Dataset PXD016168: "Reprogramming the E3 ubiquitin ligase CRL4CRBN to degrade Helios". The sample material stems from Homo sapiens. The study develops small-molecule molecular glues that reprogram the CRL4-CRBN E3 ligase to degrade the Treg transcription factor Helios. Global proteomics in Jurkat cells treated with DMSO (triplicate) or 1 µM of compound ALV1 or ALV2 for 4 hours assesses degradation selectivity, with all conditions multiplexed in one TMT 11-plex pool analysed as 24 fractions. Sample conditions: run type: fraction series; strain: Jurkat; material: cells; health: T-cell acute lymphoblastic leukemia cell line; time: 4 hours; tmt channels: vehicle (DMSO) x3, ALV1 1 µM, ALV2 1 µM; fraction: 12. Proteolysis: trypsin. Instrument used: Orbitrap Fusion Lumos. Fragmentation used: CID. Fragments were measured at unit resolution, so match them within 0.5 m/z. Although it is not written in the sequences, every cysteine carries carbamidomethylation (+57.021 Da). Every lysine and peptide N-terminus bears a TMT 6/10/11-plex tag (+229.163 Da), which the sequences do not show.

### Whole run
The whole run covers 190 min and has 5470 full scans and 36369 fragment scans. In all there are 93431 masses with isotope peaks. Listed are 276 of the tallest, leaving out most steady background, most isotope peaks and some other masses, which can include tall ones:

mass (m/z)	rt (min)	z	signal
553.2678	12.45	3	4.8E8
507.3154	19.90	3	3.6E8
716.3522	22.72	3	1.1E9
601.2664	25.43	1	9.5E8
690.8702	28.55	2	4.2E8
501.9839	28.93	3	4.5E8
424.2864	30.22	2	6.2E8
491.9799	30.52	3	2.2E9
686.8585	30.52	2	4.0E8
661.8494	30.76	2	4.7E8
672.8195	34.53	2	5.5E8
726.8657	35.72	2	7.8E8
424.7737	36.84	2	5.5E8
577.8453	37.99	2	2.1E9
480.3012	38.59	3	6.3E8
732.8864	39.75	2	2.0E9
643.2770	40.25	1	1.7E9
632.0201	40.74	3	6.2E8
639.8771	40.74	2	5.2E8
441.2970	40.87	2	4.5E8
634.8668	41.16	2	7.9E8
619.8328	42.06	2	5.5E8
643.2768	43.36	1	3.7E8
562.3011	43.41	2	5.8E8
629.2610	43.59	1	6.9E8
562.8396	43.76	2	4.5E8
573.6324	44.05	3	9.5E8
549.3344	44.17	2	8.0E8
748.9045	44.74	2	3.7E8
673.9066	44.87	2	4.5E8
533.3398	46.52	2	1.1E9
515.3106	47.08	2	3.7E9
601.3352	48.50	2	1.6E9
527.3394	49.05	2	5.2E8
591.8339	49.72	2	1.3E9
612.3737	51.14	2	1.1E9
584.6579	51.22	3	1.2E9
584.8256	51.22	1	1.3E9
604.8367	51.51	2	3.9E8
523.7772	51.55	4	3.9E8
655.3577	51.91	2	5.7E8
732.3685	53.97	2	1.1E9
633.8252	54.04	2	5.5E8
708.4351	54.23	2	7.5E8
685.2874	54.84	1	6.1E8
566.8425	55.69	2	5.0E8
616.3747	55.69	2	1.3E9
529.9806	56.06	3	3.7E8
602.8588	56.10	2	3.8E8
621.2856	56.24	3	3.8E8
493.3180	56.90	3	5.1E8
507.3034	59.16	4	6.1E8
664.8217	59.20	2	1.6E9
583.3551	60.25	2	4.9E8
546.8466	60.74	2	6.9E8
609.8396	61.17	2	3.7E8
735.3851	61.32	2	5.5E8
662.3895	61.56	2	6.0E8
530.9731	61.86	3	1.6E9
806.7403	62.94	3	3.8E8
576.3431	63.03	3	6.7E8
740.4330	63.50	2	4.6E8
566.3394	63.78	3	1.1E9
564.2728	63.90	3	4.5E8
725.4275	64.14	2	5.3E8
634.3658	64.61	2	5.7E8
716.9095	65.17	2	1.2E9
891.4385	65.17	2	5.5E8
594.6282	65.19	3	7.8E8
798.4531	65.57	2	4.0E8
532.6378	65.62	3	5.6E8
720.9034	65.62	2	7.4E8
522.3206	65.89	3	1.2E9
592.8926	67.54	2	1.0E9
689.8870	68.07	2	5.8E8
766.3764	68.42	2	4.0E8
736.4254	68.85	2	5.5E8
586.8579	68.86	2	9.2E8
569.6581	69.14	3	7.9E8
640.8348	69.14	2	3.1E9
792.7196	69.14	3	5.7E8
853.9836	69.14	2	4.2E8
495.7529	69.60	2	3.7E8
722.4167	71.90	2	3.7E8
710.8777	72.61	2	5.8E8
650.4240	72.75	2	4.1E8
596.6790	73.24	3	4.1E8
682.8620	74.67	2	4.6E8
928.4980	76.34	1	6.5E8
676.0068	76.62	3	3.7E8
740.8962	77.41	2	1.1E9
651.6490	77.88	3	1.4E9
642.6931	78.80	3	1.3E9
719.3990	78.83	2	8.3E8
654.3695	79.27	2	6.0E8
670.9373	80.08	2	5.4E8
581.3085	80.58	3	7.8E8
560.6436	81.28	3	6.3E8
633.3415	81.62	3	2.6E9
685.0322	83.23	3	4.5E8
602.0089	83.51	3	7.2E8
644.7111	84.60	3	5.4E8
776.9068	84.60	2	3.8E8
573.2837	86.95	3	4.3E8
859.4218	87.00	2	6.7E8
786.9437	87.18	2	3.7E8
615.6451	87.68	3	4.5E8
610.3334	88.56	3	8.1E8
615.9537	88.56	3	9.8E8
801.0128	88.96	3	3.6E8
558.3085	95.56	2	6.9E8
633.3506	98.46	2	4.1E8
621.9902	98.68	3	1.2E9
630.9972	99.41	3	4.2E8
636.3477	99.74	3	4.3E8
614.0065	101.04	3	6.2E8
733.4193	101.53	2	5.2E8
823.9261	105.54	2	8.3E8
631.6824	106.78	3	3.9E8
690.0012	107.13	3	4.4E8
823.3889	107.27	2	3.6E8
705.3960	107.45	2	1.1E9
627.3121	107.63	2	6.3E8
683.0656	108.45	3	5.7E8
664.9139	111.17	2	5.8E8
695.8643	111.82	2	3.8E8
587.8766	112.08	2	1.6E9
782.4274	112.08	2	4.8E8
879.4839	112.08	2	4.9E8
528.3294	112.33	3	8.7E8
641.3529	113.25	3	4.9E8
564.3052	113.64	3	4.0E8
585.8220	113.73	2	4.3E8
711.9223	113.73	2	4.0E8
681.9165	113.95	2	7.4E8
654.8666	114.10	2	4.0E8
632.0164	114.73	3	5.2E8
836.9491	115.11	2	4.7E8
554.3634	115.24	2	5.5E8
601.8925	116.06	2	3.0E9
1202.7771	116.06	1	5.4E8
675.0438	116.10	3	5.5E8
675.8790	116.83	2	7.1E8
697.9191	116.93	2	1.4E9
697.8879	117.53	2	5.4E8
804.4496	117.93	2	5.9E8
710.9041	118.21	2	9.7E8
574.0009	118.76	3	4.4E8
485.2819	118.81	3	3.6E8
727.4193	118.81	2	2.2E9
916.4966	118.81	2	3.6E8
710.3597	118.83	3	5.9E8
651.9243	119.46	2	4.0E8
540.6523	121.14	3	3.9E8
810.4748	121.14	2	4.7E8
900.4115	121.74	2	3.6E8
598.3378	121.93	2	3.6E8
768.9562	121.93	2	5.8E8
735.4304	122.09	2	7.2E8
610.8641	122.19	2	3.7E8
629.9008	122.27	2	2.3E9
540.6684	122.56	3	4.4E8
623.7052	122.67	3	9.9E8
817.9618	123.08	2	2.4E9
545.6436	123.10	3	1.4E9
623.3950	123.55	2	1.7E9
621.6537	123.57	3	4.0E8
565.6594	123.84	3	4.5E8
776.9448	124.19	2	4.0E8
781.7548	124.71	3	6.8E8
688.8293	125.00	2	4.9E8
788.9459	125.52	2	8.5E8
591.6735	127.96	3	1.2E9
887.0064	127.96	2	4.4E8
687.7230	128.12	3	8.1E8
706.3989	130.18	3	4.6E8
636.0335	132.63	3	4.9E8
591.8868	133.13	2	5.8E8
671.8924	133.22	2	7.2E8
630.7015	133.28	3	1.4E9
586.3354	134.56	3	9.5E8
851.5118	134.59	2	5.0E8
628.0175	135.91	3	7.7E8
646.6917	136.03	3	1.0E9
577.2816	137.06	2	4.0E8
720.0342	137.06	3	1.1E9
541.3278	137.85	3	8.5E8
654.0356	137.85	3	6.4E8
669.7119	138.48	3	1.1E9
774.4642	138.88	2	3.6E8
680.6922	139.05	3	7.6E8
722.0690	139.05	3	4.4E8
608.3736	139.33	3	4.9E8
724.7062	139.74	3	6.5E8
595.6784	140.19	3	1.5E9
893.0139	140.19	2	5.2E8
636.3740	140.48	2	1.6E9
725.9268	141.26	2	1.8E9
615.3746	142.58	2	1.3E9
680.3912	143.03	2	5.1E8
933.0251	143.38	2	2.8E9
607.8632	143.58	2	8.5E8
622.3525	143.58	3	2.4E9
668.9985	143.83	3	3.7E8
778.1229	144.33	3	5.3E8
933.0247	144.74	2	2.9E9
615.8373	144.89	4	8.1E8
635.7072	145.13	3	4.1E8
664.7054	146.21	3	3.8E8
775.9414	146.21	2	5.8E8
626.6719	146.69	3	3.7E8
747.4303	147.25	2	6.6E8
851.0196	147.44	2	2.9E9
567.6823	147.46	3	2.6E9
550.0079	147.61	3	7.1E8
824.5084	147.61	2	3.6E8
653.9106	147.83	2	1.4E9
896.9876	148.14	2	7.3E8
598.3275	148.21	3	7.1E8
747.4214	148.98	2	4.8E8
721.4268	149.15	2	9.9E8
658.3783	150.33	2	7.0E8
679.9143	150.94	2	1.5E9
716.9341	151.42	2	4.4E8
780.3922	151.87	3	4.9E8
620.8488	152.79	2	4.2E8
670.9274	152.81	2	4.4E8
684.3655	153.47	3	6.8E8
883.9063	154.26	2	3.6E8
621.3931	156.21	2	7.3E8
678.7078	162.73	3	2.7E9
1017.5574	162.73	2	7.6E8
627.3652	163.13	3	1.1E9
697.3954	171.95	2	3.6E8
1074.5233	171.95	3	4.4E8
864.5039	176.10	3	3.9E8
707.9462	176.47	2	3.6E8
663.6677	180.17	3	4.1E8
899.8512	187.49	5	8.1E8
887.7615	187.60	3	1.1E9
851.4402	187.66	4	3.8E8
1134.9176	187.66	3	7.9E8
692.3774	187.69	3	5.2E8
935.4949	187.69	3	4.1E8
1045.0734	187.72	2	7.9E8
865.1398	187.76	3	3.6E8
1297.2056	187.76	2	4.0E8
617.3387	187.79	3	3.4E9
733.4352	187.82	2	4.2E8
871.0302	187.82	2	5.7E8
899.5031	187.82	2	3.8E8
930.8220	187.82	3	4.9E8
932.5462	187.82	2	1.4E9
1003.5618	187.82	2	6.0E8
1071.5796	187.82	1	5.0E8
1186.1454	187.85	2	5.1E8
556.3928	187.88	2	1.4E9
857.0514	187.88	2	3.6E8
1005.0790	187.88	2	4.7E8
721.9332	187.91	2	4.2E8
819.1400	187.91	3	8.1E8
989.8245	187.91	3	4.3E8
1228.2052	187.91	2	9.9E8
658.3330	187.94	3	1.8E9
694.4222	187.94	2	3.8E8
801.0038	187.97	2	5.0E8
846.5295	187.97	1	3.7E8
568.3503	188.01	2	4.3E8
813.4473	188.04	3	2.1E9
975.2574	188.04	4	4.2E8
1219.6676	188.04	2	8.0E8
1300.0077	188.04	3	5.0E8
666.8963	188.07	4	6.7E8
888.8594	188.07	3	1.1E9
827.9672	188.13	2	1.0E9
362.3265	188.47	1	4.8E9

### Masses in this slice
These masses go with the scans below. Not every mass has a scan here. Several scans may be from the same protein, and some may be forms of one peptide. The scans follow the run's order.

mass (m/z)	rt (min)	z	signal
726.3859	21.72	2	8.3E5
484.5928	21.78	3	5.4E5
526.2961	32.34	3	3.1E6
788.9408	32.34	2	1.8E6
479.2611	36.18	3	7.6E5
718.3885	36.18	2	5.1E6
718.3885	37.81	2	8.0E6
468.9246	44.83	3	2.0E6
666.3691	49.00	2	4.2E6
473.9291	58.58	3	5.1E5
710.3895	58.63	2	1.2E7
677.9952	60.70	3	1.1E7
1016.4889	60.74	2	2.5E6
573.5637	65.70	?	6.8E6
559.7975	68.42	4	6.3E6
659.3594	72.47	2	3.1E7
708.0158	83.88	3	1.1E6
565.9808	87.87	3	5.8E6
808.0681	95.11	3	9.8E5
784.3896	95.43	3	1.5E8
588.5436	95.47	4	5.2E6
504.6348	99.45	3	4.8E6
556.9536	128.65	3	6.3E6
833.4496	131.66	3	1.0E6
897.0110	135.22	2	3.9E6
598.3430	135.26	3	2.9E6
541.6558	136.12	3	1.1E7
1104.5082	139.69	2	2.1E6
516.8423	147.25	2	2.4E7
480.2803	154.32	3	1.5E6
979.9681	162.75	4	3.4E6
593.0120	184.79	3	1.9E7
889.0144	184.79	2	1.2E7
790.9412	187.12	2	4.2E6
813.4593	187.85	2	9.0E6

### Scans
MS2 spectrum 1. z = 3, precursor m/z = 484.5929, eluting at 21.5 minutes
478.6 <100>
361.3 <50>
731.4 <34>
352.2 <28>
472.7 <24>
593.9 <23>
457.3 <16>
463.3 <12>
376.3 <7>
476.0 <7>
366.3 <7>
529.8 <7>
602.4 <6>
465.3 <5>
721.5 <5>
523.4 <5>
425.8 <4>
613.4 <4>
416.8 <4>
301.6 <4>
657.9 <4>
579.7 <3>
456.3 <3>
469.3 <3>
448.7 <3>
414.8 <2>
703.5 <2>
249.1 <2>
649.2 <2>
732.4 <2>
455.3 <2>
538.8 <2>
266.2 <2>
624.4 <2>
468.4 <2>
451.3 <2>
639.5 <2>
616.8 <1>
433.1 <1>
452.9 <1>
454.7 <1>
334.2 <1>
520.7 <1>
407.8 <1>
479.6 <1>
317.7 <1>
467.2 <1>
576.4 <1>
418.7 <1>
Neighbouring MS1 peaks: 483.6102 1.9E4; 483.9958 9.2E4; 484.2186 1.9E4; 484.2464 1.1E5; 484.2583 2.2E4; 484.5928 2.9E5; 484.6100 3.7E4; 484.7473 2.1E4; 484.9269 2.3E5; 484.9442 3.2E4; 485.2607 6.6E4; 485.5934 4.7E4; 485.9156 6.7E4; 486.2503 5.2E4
Labelled peaks: 478.6 (p-H2O+++), 361.3 (y4++), 731.4 (b5), 352.2 (y4-H2O++), 376.3 (y1), 366.3 (b5++), 529.8 (b8-H2O++), 602.4 (b4), 465.3 (b7++), 721.5 (y4), 523.4 (y2), 425.8 (y5++), 456.3 (b7-H2O++), 414.8 (b6++), 732.4 (b5 isotope), 455.3 (b3), 538.8 (b8++)
Interpretation: APGM[+15.9949]EPTM[+15.9949]K
Certainty: 0.99
Not ruled out: none found

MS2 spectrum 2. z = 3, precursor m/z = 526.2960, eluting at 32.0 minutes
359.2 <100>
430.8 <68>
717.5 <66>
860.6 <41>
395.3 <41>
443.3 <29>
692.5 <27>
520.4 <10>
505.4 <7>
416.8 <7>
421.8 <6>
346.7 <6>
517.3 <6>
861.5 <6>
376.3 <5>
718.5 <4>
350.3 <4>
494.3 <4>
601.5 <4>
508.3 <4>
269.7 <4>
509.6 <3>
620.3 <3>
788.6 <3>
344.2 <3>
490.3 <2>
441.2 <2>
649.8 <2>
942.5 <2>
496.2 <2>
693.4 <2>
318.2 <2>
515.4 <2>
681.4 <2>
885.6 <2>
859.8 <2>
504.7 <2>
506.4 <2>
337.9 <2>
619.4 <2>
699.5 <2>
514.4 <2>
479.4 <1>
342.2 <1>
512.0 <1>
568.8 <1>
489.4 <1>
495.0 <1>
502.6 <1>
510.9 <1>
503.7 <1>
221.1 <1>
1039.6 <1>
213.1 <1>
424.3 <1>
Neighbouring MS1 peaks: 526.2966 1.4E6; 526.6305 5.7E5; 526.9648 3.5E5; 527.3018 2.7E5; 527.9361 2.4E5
Labelled peaks: 359.2 (y4++), 430.8 (b8++), 717.5 (y4), 860.6 (b8), 395.3 (b7++), 443.3 (y6++), 692.5 (b6), 505.4 (y2), 421.8 (b8-H2O++), 346.7 (b6++), 861.5 (b8 isotope), 376.3 (y1), 718.5 (y4 isotope), 601.5 (b11++), 620.3 (y3), 788.6 (y5), 344.2 (b2), 441.2 (b3), 942.5 (y7), 693.4 (b6 isotope), 885.6 (y6), 506.4 (y2 isotope), 1039.6 (y8)
Interpretation: GGPPPGPAPDEK
Certainty: 0.99
Not ruled out: none found

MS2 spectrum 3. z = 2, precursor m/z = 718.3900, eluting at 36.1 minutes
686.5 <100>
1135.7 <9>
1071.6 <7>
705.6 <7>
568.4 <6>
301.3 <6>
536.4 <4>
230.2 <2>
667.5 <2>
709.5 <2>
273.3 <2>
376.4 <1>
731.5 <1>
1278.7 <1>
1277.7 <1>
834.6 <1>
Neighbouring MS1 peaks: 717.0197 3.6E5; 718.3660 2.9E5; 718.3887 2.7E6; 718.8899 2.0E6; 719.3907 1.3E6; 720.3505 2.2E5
Compared with scan 1, the neutral mass is about 15.99 Da lighter. Shared peaks include scan 1's b5 and y1. Shifted by that mass: that scan's y4 to 705.6.
Labelled peaks: 1135.7 (y8), 705.6 (y4), 568.4 (y8++), 301.3 (b1), 273.3 (a1), 376.4 (y1), 731.5 (b5), 834.6 (y5)
Interpretation: APGM[+15.9949]EPTMK
Certainty: 0.99
Not ruled out: none found

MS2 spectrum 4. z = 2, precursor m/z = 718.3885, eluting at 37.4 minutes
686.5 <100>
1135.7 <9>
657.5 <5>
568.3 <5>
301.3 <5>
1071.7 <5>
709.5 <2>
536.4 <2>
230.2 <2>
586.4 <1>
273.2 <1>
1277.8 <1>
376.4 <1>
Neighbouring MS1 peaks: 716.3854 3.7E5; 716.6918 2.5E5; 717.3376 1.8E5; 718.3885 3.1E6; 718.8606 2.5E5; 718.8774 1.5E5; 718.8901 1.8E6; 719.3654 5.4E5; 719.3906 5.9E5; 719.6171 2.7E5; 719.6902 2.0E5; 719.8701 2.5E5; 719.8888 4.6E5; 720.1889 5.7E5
Same precursor as scan 3. A modification may sit on another residue here, which would move the fragments between the two sites. Recurring here: scan 3's b1, y1 and y8.
Labelled peaks: 1135.7 (y8), 301.3 (b1), 709.5 (p-H2O++), 586.4 (b4), 273.2 (a1), 376.4 (y1)
Interpretation: APGMEPTM[+15.9949]K
Certainty: 0.75
Not ruled out: APGM[+15.9949]EPTMK (0.15)

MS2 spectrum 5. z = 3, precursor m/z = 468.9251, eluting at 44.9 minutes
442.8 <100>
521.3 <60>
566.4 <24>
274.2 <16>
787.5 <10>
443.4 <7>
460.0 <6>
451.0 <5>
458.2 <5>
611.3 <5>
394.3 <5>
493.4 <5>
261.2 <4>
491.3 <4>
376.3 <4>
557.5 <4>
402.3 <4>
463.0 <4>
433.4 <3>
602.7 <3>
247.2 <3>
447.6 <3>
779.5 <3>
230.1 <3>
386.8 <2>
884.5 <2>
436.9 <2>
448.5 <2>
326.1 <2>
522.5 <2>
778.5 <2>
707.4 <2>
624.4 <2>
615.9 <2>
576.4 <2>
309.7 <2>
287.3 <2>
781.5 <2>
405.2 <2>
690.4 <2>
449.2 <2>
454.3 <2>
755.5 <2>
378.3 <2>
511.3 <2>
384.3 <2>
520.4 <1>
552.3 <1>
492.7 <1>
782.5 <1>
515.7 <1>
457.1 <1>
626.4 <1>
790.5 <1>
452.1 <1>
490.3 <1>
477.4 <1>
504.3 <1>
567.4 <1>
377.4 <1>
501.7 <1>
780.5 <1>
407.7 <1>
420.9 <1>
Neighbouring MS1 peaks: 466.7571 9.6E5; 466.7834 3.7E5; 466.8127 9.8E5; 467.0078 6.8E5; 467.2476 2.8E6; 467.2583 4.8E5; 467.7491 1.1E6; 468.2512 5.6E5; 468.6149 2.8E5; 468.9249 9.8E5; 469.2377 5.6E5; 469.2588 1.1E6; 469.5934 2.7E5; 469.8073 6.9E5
Labelled peaks: 442.8 (y7++), 521.3 (b3), 566.4 (b8++), 274.2 (y2), 787.5 (y6), 394.3 (y6++), 261.2 (b3++), 884.5 (y7), 522.5 (b3 isotope)
Interpretation: GPHPPWTEVR
Certainty: 0.99
Not ruled out: none found

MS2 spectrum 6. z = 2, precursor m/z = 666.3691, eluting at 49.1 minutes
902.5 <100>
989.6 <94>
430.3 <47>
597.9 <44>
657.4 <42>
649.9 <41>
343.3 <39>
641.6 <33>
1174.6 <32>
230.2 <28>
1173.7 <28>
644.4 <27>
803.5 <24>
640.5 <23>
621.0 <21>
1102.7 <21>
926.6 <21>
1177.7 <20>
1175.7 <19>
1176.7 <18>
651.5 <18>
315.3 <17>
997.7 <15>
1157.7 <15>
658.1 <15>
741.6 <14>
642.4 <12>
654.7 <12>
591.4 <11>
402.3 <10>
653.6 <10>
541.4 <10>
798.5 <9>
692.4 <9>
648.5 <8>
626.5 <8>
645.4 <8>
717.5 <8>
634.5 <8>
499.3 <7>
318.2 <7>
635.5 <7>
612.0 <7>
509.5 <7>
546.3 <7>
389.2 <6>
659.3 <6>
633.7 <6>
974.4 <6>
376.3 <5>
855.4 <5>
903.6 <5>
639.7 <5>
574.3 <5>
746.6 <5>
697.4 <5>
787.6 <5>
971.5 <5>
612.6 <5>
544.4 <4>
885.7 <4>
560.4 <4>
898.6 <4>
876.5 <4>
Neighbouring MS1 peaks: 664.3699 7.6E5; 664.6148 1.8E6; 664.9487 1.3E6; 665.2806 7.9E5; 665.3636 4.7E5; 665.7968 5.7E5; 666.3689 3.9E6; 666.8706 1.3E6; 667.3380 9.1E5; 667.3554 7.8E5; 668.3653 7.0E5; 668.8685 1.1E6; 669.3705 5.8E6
Labelled peaks: 902.5 (y8), 989.6 (y9), 430.3 (b2), 657.4 (p-H2O++), 343.3 (b1), 640.5 (b4), 926.6 (b7), 315.3 (a1), 997.7 (b8), 1157.7 (b9), 741.6 (b5), 591.4 (y5), 402.3 (a2), 798.5 (b6), 692.4 (y6), 499.3 (a3), 318.2 (y2-NH3), 509.5 (b3-H2O), 389.2 (y3-NH3), 903.6 (y8 isotope), 574.3 (y5-NH3), 787.6 (y7-H2O), 971.5 (y9-H2O), 612.6 (a4), 898.6 (a7)
Interpretation: LSPLTGQACR
Certainty: 0.99
Not ruled out: none found

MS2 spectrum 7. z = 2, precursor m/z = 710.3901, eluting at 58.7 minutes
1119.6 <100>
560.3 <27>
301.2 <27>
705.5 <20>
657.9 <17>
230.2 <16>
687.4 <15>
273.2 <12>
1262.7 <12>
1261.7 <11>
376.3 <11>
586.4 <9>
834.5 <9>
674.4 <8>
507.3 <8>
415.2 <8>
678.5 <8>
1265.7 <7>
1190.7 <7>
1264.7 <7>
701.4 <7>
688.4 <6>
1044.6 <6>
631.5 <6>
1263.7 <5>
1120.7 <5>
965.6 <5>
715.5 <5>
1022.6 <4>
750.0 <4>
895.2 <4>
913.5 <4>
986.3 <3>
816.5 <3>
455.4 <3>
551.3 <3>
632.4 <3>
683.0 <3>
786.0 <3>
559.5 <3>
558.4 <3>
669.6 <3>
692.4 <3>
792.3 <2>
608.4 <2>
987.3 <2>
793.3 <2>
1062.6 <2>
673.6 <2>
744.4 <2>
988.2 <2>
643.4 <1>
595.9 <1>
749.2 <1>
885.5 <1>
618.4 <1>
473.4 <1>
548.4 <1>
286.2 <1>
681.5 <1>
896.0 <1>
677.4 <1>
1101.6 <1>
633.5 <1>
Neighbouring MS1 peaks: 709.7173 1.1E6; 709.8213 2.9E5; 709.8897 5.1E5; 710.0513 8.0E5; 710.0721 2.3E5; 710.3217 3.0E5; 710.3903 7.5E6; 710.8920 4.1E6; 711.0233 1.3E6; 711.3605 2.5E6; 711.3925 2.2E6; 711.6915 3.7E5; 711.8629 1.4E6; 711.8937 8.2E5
Against scan 3, the neutral mass is about 16.00 Da lighter. The peaks in common include that scan's b1, y1, y4 and y5. Moved by the same mass, divided by the ion's charge: scan 3's b5 to 715.5, y8 to 1119.6, y8++ to 560.3.
Labelled peaks: 1119.6 (y8), 560.3 (y8++), 301.2 (b1), 705.5 (y4), 687.4 (y4-H2O or a5), 273.2 (a1), 376.3 (y1), 586.4 (b4), 834.5 (y5), 507.3 (y2), 701.4 (p-H2O++), 1044.6 (b8), 1120.7 (y8 isotope), 965.6 (y6), 715.5 (b5), 1022.6 (y7), 913.5 (b7), 816.5 (y5-H2O), 455.4 (b3), 551.3 (y8-H2O++), 558.4 (a4), 608.4 (y3), 1101.6 (y8-H2O)
Interpretation: APGMEPTMK
Certainty: 0.99
Not ruled out: none found

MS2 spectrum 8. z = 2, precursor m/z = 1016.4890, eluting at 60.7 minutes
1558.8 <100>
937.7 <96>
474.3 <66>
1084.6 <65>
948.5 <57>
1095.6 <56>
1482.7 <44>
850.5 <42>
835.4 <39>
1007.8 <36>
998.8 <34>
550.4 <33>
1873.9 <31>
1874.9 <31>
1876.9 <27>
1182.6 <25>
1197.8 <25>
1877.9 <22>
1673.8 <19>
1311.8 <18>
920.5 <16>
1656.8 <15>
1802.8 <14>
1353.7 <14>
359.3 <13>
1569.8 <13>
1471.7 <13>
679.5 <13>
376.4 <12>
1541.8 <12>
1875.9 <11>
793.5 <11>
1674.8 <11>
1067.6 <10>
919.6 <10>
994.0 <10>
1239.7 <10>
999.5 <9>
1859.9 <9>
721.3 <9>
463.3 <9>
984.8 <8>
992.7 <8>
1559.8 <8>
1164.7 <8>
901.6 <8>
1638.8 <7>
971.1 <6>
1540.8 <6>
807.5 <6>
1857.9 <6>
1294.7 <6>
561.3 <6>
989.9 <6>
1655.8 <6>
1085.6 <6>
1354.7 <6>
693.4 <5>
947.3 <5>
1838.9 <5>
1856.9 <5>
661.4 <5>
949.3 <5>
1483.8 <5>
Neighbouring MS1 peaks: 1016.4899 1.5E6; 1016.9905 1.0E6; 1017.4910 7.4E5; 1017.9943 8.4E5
Labelled peaks: 1558.8 (y12), 937.7 (y7), 474.3 (b2), 1084.6 (y8), 948.5 (b6), 1095.6 (b7), 1482.7 (b11), 850.5 (y6), 835.4 (b5), 1007.8 (p-H2O++), 550.4 (y3), 1182.6 (b8), 1197.8 (y9), 1673.8 (y13), 1311.8 (y10), 920.5 (a6 or y7-NH3), 1656.8 (b13), 1353.7 (b10), 359.3 (b1), 1569.8 (b12), 1471.7 (y11), 679.5 (y4), 376.4 (y1), 1541.8 (y12-NH3 or a12), 793.5 (y5), 1674.8 (y13 isotope), 1067.6 (y8-NH3 or a7), 919.6 (y7-H2O), 1239.7 (b9), 721.3 (b4), 463.3 (y2), 1559.8 (y12 isotope), 1164.7 (b8-H2O), 1638.8 (b13-H2O), 1540.8 (y12-H2O), 807.5 (a5), 1294.7 (y10-NH3), 561.3 (b3), 1655.8 (y13-H2O), 1085.6 (y8 isotope), 1354.7 (b10 isotope), 693.4 (a4), 661.4 (y4-H2O), 949.3 (b6 isotope), 1483.8 (b11 isotope)
Interpretation: EDSCNLFSGNESSK
Certainty: 0.99
Not ruled out: none found

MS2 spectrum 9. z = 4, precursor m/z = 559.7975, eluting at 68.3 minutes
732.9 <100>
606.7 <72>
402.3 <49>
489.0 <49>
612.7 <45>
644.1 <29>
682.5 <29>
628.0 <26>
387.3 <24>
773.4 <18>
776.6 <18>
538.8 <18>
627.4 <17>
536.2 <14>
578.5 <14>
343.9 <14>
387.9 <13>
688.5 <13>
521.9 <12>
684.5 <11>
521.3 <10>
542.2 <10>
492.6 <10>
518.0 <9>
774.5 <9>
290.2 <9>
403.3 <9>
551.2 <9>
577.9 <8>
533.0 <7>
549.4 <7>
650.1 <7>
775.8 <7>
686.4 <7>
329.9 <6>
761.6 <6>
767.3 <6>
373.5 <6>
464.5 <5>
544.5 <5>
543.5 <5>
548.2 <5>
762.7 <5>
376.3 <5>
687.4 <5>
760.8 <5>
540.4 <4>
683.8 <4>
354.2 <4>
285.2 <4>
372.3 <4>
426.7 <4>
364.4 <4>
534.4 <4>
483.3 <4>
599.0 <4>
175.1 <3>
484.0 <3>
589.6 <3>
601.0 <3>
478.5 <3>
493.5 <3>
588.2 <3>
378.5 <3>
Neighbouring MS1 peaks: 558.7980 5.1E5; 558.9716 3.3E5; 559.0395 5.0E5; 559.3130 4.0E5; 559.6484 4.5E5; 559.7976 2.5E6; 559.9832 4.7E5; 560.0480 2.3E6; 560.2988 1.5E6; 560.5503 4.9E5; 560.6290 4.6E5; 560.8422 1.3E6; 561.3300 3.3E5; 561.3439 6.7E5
Labelled peaks: 732.9 (y13++), 606.7 (b15+++ or y16-H2O+++), 402.3 (b2), 489.0 (y13+++), 612.7 (y16+++), 387.3 (b5++), 773.4 (b5), 343.9 (b4++), 521.3 (y9++ or a3), 492.6 (b7++ or y8++), 774.5 (b5 isotope), 290.2 (y2), 403.3 (b2 isotope), 577.9 (y10++), 549.4 (b3), 686.4 (b4), 175.1 (y1)
Interpretation: GDFHSPIVLGRPPNTEDR
Certainty: 0.99
Not ruled out: none found

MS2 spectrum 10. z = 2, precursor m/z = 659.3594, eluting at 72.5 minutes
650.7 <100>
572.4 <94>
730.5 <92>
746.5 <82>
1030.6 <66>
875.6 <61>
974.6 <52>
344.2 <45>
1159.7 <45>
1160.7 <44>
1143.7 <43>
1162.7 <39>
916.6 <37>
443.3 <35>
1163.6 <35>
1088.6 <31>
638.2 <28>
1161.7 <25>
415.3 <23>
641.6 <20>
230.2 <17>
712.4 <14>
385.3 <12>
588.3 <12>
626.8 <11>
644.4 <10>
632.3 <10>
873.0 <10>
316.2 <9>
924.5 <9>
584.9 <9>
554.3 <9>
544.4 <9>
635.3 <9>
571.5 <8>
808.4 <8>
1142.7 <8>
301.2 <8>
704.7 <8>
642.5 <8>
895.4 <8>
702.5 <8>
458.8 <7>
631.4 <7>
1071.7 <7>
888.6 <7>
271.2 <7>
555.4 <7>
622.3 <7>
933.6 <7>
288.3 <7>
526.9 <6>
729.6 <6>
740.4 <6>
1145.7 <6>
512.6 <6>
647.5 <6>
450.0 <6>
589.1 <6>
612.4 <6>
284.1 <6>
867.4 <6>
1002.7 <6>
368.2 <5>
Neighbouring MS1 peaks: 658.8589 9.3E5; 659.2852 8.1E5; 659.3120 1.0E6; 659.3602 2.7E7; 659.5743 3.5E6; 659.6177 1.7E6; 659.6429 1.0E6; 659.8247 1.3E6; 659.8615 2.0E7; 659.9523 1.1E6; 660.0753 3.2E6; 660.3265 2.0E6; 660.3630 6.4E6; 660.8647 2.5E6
Labelled peaks: 650.7 (p-H2O++), 572.4 (b3), 730.5 (b5), 746.5 (y6), 1030.6 (b7), 875.6 (y7), 974.6 (y8), 344.2 (b1), 1143.7 (b8), 916.6 (b6), 443.3 (b2), 415.3 (a2), 712.4 (b5-H2O), 385.3 (y3-NH3), 588.3 (y4), 316.2 (a1), 554.3 (b3-H2O), 544.4 (a3), 702.5 (a5), 631.4 (a4), 888.6 (a6), 271.2 (y2-NH3), 288.3 (y2)
Interpretation: NVESAWNIR
Certainty: 0.99
Not ruled out: none found

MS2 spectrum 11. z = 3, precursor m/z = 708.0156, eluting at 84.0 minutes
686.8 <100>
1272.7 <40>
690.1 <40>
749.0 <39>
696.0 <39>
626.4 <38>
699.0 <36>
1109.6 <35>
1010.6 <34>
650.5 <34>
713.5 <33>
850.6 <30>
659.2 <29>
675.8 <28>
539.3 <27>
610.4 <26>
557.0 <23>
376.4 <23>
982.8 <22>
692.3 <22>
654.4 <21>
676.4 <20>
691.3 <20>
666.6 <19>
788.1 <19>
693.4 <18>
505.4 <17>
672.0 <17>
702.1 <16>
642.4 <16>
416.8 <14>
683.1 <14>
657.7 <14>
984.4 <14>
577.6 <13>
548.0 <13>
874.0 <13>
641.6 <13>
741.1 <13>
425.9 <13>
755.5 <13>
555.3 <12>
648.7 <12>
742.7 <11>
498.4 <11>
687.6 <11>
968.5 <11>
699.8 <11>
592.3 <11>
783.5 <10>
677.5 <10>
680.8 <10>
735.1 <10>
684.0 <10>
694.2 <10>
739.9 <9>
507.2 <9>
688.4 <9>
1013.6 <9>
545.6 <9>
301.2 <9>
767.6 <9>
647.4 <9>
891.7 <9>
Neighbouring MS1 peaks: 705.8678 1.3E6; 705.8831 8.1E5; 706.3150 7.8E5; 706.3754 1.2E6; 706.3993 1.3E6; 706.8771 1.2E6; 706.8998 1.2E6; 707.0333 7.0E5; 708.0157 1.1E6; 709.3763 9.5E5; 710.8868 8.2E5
Labelled peaks: 1272.7 (b9), 749.0 (b11++), 626.4 (y3), 1109.6 (b8), 1010.6 (b7), 713.5 (y4), 850.6 (y5), 539.3 (y2), 557.0 (y7++), 376.4 (y1), 676.4 (b4-NH3), 702.1 (p-H2O+++), 874.0 (b13++), 425.9 (y5++), 555.3 (b8++), 783.5 (b12-H2O++), 677.5 (b4-NH3 isotope), 739.9 (b11-H2O++), 1013.6 (y6)
Interpretation: DFSNMGEVYHSSYK
Certainty: 0.99
Not ruled out: none found

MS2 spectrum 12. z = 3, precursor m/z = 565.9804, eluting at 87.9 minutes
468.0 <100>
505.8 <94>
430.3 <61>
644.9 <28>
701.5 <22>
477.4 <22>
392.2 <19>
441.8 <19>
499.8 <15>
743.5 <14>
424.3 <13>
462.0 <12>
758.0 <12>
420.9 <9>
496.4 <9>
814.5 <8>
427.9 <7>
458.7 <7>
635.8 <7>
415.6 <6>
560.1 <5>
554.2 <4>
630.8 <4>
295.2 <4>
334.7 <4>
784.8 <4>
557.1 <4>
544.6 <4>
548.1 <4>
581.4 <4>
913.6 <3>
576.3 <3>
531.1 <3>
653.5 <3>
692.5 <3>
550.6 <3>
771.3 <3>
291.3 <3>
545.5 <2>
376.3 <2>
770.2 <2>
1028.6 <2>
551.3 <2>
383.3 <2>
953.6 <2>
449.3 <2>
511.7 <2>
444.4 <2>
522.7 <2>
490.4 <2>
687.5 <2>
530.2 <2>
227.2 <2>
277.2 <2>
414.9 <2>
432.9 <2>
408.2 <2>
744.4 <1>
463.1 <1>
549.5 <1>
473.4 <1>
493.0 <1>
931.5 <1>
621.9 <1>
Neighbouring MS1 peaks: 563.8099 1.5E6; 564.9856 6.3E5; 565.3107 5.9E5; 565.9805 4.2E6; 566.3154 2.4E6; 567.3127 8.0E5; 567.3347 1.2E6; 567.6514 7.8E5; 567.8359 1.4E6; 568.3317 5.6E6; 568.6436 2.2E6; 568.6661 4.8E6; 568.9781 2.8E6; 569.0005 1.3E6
Labelled peaks: 468.0 (b11+++), 505.8 (b12+++ or y9-H2O++), 430.3 (b10+++), 644.9 (b10++), 701.5 (b11++), 477.4 (b7++), 392.2 (b5++), 441.8 (b6++), 743.5 (y6), 758.0 (b12++), 814.5 (y7), 295.2 (y2), 334.7 (b4++), 581.4 (b3), 913.6 (y8), 576.3 (b9++), 291.3 (b3++), 1028.6 (y9), 953.6 (b7), 744.4 (y6 isotope)
Interpretation: ITHSDVAPTHILY
Certainty: 0.99
Not ruled out: none found

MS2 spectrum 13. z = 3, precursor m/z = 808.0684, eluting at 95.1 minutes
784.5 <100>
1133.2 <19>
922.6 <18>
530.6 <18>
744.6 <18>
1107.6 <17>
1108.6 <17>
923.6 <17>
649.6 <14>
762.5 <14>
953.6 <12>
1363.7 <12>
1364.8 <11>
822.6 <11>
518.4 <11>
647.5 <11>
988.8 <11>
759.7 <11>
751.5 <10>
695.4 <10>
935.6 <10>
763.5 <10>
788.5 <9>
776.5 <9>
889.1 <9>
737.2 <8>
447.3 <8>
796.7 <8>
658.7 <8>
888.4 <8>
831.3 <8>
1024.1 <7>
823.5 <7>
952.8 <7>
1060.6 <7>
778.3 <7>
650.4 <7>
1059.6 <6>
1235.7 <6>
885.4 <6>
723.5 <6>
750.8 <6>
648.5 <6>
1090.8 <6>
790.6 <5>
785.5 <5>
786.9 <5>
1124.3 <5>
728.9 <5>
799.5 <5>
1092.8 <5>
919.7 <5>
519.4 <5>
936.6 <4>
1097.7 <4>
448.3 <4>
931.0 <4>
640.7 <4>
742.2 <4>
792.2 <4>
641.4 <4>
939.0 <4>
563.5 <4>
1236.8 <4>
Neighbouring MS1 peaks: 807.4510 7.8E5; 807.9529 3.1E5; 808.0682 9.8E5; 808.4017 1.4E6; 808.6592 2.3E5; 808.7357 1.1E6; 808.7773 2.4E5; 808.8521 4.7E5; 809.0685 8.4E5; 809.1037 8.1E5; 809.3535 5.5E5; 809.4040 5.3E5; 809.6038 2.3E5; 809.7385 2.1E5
Labelled peaks: 922.6 (y6), 744.6 (y11++), 1107.6 (b8), 762.5 (y5), 1363.7 (b10), 1364.8 (b10 isotope), 822.6 (b5), 518.4 (y3), 647.5 (y4), 988.8 (b15++), 695.4 (a4), 935.6 (b6), 447.3 (y2), 888.4 (b13++), 823.5 (b5 isotope), 1059.6 (y7), 1235.7 (b9), 723.5 (b4), 750.8 (b11++), 648.5 (y4 isotope), 519.4 (y3 isotope), 936.6 (b6 isotope), 563.5 (b3), 1236.8 (b9 isotope)
Interpretation: FSVCVLGDQQHCDEAKA
Certainty: 0.99
Not ruled out: none found

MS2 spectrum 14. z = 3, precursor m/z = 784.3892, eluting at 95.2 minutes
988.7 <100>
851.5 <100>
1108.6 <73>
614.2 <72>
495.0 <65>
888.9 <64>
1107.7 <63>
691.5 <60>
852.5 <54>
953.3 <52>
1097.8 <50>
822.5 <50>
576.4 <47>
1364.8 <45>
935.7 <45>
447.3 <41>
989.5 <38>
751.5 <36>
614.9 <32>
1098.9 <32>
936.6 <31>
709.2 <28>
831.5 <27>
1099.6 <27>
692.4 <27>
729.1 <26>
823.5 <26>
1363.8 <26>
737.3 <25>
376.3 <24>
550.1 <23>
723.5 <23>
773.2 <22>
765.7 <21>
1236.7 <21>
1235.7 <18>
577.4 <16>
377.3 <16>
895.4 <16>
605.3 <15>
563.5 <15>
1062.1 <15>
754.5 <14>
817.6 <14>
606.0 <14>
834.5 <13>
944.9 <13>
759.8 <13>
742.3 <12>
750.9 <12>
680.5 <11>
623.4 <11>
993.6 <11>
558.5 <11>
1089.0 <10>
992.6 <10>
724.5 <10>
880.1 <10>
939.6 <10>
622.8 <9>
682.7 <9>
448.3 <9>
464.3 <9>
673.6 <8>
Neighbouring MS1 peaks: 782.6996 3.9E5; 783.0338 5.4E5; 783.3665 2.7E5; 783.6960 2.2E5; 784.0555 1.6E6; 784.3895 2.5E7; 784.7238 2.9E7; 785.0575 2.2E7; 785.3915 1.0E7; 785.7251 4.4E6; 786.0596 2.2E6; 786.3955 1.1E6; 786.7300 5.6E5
Against scan 13, this peptide measures about 71.04 Da lighter. Shared peaks include scan 13's b3, b4, b5, b6, b8, b9, b10 and b11++. Moved by the same mass, divided by the ion's charge: scan 13's b15++ to 953.3 (b14++ here), y2 to 376.3 (y1 here), y3 to 447.3 (y2 here), y4 to 576.4 (y3 here), y5 to 691.5 (y4 here).
Labelled peaks: 988.7 (y6 or b15++), 851.5 (y5), 495.0 (y6++), 1107.7 (b8), 691.5 (y4), 852.5 (y5 isotope), 953.3 (b14++), 822.5 (b5), 576.4 (y3), 935.7 (b6), 447.3 (y2), 936.6 (b6 isotope), 709.2 (y10++), 692.4 (y4 isotope), 823.5 (b5 isotope), 1363.8 (b10), 376.3 (y1), 723.5 (b4), 765.7 (y11++), 1235.7 (b9), 577.4 (y3 isotope), 895.4 (y13++), 563.5 (b3), 834.5 (y5-NH3), 750.9 (b11++), 680.5 (y9++), 558.5 (y3-H2O), 992.6 (b7), 724.5 (b4 isotope), 622.8 (y8++), 682.7 (b10++), 448.3 (y2 isotope), 464.3 (b2)
Interpretation: FSVCVLGDQQHCDEAK
Certainty: 0.99
Not ruled out: none found

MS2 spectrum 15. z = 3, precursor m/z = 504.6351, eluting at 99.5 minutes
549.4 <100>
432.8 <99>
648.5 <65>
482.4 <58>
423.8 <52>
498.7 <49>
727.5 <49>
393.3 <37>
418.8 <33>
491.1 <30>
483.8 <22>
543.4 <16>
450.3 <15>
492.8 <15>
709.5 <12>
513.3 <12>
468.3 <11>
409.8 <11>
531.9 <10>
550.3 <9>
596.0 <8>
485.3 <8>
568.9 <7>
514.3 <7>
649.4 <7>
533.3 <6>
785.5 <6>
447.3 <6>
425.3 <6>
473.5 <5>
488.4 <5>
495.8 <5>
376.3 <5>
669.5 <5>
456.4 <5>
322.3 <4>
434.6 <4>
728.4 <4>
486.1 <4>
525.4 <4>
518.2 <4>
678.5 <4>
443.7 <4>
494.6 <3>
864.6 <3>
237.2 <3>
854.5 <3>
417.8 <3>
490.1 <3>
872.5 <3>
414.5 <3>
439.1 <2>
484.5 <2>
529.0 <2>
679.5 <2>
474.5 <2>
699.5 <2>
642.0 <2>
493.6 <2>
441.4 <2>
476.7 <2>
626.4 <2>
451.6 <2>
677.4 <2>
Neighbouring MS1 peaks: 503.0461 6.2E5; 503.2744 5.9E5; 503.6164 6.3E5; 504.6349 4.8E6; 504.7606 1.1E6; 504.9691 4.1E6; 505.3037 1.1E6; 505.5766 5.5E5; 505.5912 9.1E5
Labelled peaks: 549.4 (y4), 432.8 (b6++), 648.5 (y5), 482.4 (b7++), 423.8 (b6-H2O++), 498.7 (p-H2O+++), 727.5 (b5), 393.3 (y6++), 543.4 (b3), 450.3 (y3), 709.5 (b5-H2O), 531.9 (b8++), 550.3 (y4 isotope), 596.0 (b9++), 485.3 (y8++), 649.4 (y5 isotope), 785.5 (y6), 669.5 (b10++), 456.4 (b2), 322.3 (y2), 728.4 (b5 isotope), 525.4 (b3-H2O), 864.6 (b6), 854.5 (y7-H2O), 872.5 (y7), 529.0 (y9++)
Interpretation: LLSPSHVVQFR
Certainty: 0.99
Not ruled out: none found

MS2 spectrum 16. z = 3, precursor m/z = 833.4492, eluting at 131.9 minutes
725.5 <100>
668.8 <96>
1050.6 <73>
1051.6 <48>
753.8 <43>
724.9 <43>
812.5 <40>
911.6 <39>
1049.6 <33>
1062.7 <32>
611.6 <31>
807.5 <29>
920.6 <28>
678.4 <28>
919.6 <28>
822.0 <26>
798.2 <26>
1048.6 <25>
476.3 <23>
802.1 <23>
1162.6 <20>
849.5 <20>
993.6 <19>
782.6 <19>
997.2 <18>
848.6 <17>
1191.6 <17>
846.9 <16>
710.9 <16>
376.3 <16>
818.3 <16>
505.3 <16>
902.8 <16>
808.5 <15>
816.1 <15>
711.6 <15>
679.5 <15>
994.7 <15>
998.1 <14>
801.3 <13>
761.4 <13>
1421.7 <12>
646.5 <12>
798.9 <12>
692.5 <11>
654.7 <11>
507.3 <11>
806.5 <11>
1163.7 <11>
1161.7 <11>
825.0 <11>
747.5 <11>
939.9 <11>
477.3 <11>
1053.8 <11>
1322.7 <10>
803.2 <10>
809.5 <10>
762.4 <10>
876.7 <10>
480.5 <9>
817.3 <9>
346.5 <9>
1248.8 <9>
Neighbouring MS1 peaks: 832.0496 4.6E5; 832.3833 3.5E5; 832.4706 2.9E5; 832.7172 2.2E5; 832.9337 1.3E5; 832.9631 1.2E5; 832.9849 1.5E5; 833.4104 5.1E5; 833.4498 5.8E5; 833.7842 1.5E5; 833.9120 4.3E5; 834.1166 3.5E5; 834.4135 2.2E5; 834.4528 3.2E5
Labelled peaks: 668.8 (b10++), 1050.6 (y8), 1051.6 (y8 isotope), 753.8 (b12++), 724.9 (b11++), 611.6 (b9++), 807.5 (y5), 678.4 (y4), 993.6 (y7), 376.3 (y1), 808.5 (y5 isotope), 679.5 (y4 isotope), 994.7 (y7 isotope), 761.4 (y12++), 692.5 (b4), 507.3 (y2), 939.9 (b16++), 876.7 (b6)
Interpretation: VLLHIATEDNIGGEEGNMK
Certainty: 0.99
Not ruled out: none found

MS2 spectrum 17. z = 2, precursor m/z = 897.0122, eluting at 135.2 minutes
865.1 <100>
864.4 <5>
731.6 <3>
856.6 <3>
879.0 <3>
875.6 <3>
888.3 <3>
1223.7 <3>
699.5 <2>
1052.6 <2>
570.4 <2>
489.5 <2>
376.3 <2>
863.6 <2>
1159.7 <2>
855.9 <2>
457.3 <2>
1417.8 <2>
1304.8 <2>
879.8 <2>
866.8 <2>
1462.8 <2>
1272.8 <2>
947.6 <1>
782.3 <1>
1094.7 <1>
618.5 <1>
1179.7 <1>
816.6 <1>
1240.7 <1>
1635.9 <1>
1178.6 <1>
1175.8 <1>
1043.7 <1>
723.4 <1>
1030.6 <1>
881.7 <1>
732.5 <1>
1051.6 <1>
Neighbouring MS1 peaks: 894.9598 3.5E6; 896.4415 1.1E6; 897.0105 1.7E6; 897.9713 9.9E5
Labelled peaks: 731.6 (y4), 888.3 (p-H2O++), 1223.7 (y8), 699.5 (b4), 570.4 (b3), 489.5 (y2), 376.3 (y1), 1417.8 (b10), 732.5 (y4 isotope)
Interpretation: NLIEM[+15.9949]SELEIK
Certainty: 0.90
Not ruled out: none found

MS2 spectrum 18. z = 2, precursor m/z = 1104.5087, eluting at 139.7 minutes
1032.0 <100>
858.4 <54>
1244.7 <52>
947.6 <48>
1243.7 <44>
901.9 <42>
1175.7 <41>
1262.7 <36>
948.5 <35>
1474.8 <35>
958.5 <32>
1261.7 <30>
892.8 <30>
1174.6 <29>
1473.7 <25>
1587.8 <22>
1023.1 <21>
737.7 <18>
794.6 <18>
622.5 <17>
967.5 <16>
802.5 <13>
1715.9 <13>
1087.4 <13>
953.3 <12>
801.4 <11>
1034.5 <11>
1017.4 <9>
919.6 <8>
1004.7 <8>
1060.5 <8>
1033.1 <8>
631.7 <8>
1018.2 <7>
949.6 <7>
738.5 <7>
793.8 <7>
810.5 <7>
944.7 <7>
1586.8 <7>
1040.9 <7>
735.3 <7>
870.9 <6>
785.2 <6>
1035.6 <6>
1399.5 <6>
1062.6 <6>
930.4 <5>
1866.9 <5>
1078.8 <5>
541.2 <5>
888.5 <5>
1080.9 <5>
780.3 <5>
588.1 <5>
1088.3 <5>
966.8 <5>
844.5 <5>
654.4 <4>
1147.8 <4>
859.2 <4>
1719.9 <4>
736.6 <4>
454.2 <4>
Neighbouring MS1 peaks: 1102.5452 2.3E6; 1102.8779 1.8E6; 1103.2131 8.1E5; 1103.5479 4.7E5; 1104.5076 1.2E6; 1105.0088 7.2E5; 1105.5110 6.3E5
Labelled peaks: 947.6 (b5 or y8), 1243.7 (b9-H2O), 901.9 (b14++), 1261.7 (y12 or b9), 1174.6 (b8), 1473.7 (b11), 737.7 (b11++), 1034.5 (y9), 919.6 (a5), 1004.7 (b6), 810.5 (b4), 1586.8 (b12), 735.3 (y6), 1035.6 (y9 isotope)
Interpretation: IFCCHGGLSPDLQSMEQ
Certainty: 0.99
Not ruled out: none found

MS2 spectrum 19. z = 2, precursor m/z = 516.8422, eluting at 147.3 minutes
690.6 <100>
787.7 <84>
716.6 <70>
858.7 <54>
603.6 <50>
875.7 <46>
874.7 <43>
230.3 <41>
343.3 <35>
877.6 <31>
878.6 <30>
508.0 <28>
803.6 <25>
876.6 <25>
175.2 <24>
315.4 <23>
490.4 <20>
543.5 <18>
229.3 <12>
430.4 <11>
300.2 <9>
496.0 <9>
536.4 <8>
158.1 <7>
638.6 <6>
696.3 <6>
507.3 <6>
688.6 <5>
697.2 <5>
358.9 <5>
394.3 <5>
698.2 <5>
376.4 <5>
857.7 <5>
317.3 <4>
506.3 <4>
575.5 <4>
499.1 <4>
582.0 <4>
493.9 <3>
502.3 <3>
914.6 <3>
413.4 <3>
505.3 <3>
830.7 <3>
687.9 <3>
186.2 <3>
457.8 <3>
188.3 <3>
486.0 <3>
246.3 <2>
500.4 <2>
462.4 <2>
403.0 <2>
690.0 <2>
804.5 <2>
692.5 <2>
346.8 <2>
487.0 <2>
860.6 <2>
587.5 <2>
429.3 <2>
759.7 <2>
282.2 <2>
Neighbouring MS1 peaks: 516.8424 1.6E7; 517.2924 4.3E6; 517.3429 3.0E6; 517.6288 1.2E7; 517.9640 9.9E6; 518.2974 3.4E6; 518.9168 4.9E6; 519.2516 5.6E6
Labelled peaks: 690.6 (y6), 787.7 (b5), 716.6 (b4), 858.7 (b6), 603.6 (b3), 343.3 (b1), 508.0 (p-H2O++), 175.2 (y1), 315.4 (a1), 490.4 (b2), 543.5 (y5), 229.3 (y2-NH3), 430.4 (y4), 300.2 (y3-NH3), 688.6 (a4), 317.3 (y3), 575.5 (a3), 413.4 (y4-NH3), 830.7 (a6), 246.3 (y2), 462.4 (a2), 759.7 (a5)
Interpretation: IFLLAAR
Certainty: 0.99
Not ruled out: none found

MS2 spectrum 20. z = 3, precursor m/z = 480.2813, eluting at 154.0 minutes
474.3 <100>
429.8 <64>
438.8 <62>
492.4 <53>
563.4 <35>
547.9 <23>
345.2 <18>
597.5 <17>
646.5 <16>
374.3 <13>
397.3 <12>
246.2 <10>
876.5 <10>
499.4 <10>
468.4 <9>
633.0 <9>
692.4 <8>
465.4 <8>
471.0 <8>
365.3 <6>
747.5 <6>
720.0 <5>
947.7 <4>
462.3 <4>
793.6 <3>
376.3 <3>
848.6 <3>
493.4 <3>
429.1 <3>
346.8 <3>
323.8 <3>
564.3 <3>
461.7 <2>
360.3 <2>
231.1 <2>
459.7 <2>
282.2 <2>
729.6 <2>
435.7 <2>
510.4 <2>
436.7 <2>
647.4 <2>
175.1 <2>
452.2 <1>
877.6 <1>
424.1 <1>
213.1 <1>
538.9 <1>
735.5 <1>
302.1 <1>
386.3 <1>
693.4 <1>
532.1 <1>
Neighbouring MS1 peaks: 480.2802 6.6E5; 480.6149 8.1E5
Labelled peaks: 429.8 (b6-H2O++), 438.8 (b6++), 492.4 (y4), 563.4 (y5), 547.9 (b8++), 345.2 (y3), 597.5 (b9++), 646.5 (b4), 374.3 (b5++), 397.3 (y7++), 246.2 (y2), 876.5 (b6), 499.4 (b3), 633.0 (b10++), 692.4 (y6), 465.4 (b7-H2O++), 471.0 (y8++), 365.3 (b5-H2O++), 747.5 (b5), 947.7 (b7), 793.6 (y7), 493.4 (y4 isotope), 346.8 (y6++), 323.8 (b4++), 564.3 (y5 isotope), 647.4 (b4 isotope), 877.6 (b6 isotope), 693.4 (y6 isotope)
Interpretation: GVIFTEAFVAR
Certainty: 0.99
Not ruled out: none found

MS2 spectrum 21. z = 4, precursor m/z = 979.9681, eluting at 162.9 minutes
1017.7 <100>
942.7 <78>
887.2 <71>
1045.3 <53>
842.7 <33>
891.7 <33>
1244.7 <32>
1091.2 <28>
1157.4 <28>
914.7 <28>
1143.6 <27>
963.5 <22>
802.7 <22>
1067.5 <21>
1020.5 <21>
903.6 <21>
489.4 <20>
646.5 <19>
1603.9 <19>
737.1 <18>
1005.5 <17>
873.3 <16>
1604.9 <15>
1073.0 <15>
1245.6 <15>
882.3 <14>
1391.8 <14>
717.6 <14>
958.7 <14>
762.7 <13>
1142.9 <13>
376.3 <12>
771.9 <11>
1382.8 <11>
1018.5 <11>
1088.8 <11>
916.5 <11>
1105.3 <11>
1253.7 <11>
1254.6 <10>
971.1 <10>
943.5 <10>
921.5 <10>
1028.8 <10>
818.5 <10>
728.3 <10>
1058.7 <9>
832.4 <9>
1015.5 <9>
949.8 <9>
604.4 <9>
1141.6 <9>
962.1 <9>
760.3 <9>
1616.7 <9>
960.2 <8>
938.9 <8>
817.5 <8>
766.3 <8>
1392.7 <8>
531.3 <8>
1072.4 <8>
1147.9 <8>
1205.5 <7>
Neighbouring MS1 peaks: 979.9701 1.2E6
Labelled peaks: -
Interpretation: no reliable match

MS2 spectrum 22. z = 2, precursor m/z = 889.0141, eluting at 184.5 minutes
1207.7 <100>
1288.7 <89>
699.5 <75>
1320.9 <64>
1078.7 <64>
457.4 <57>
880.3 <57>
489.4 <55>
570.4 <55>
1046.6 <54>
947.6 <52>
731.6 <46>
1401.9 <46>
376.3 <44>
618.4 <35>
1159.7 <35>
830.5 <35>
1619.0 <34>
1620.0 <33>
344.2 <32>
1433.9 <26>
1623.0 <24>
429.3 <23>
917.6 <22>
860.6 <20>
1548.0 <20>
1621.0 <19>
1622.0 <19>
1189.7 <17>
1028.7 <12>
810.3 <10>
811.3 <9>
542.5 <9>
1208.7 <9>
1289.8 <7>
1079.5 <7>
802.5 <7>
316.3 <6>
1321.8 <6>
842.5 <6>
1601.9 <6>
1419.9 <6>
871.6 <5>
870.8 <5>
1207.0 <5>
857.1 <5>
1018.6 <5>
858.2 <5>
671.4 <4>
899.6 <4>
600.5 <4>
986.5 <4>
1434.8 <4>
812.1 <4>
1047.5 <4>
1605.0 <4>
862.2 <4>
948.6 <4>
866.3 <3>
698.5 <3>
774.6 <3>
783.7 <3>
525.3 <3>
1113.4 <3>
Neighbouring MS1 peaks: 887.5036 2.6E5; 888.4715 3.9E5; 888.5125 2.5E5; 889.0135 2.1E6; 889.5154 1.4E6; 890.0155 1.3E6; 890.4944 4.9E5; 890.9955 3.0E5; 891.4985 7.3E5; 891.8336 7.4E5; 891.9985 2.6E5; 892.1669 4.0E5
Against scan 17, the neutral mass is about 16.00 Da lighter. The peaks in common include scan 17's b3, b4, y1, y2 and y4. Shifted by that mass: scan 17's b10 to 1401.9, y8 to 1207.7.
Labelled peaks: 1207.7 (y8), 1288.7 (b9), 699.5 (b4), 1320.9 (y9), 1078.7 (y7), 457.4 (b2), 880.3 (p-H2O++), 489.4 (y2), 570.4 (b3), 1046.6 (b7), 947.6 (y6), 731.6 (y4), 1401.9 (b10), 376.3 (y1), 618.4 (y3), 1159.7 (b8), 830.5 (b5), 344.2 (b1), 1433.9 (y10), 429.3 (a2), 917.6 (b6), 860.6 (y5), 1189.7 (y8-H2O), 1028.7 (b7-H2O), 542.5 (a3), 1208.7 (y8 isotope), 1289.8 (b9 isotope), 1079.5 (y7 isotope), 802.5 (a5), 316.3 (a1), 1321.8 (y9 isotope), 842.5 (y5-H2O), 1018.6 (a7), 671.4 (a4), 899.6 (b6-H2O), 600.5 (y3-H2O), 1434.8 (y10 isotope), 1047.5 (b7 isotope), 948.6 (y6 isotope)
Interpretation: NLIEMSELEIK
Certainty: 0.99
Not ruled out: none found

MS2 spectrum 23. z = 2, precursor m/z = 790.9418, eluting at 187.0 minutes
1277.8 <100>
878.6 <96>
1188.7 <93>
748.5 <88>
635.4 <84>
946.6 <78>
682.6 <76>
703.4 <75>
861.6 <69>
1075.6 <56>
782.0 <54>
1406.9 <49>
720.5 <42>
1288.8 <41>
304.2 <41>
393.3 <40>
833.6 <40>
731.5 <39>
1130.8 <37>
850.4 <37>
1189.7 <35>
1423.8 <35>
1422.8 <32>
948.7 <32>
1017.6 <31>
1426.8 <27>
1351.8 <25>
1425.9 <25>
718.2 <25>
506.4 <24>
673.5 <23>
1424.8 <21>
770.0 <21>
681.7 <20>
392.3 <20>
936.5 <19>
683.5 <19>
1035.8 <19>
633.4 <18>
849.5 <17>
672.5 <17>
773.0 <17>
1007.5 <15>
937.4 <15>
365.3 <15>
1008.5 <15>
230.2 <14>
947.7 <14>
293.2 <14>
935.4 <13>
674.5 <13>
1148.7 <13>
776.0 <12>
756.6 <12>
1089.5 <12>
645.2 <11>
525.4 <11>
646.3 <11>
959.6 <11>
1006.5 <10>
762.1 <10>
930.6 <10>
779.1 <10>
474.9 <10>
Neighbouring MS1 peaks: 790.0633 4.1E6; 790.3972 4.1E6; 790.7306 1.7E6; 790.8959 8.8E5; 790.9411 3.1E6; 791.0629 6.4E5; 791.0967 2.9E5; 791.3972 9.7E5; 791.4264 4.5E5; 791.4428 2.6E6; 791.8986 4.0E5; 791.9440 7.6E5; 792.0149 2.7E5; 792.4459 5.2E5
Labelled peaks: 1277.8 (b9), 1188.7 (y10), 748.5 (b4), 635.4 (b3), 946.6 (y8), 861.6 (b5), 1075.6 (y9), 782.0 (p-H2O++), 1406.9 (b10), 720.5 (y6), 304.2 (y2), 393.3 (b1), 833.6 (y7), 1130.8 (b8-H2O), 1189.7 (y10 isotope), 948.7 (b6), 1017.6 (b7-H2O), 506.4 (b2), 1035.8 (b7), 633.4 (y5), 365.3 (a1), 947.7 (y8 isotope), 1148.7 (b8), 930.6 (b6-H2O)
Interpretation: YLELISSIEER
Certainty: 0.99
Not ruled out: none found

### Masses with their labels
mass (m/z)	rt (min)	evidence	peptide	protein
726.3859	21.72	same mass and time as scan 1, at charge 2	APGM[+15.9949]EPTM[+15.9949]K	CNOT2
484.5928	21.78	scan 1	APGM[+15.9949]EPTM[+15.9949]K	CNOT2
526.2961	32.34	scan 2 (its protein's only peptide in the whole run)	GGPPPGPAPDEK	LENG1 (rests on one peptide)
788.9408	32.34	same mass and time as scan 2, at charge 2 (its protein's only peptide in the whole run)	GGPPPGPAPDEK	LENG1 (rests on one peptide)
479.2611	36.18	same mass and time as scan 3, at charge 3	APGM[+15.9949]EPTMK	CNOT2
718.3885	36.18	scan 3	APGM[+15.9949]EPTMK	CNOT2
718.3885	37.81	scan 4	APGMEPTM[+15.9949]K (site uncertain)	CNOT2
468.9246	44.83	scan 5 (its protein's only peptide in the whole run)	GPHPPWTEVR	FAM193B (rests on one peptide)
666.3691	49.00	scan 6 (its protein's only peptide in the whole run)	LSPLTGQACR	AKAP11 (rests on one peptide)
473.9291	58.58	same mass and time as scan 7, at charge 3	APGMEPTMK	CNOT2
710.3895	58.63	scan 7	APGMEPTMK	CNOT2
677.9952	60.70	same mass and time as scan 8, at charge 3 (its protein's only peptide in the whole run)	EDSCNLFSGNESSK	CCDC186 (rests on one peptide)
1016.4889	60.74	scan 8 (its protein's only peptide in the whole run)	EDSCNLFSGNESSK	CCDC186 (rests on one peptide)
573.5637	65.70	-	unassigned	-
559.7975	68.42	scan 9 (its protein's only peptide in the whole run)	GDFHSPIVLGRPPNTEDR	MEF2A (rests on one peptide)
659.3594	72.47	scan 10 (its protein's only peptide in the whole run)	NVESAWNIR	SHQ1 (rests on one peptide)
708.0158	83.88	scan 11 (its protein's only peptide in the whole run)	DFSNMGEVYHSSYK	SUCO (rests on one peptide)
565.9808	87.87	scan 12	ITHSDVAPTHILY	NOL9
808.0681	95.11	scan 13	FSVCVLGDQQHCDEAKA	RPL10A
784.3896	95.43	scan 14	FSVCVLGDQQHCDEAK	RPL10A
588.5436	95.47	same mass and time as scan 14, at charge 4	FSVCVLGDQQHCDEAK	RPL10A
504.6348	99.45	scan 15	LLSPSHVVQFR	NOL9
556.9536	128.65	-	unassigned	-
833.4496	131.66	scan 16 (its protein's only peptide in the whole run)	VLLHIATEDNIGGEEGNMK	AZIN1 (rests on one peptide)
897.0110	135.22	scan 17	NLIEM[+15.9949]SELEIK	SNX5
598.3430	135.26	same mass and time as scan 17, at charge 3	NLIEM[+15.9949]SELEIK	SNX5
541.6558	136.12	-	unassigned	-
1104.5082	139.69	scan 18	IFCCHGGLSPDLQSMEQ	PPP1CA (or a close relative)
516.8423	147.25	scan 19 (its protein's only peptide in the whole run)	IFLLAAR	TULP3 (rests on one peptide)
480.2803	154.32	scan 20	GVIFTEAFVAR	UFL1
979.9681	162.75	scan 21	unassigned	-
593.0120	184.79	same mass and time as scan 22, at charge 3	NLIEMSELEIK	SNX5
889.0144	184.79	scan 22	NLIEMSELEIK	SNX5
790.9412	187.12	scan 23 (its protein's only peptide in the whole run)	YLELISSIEER	IFT122 (rests on one peptide)
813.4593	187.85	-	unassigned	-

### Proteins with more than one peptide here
- Scans 12 and 15: 2 peptides of Polynucleotide 5'-hydroxyl-kinase NOL9 (NOL9, Q5SY16). These scans cover residues 425-435 and 559-571 of its 702 residues.
- Scans 13 and 14: 2 peptides of Large ribosomal subunit protein uL1 (RPL10A, P62906). These scans cover residues 63-79 of its 217 residues.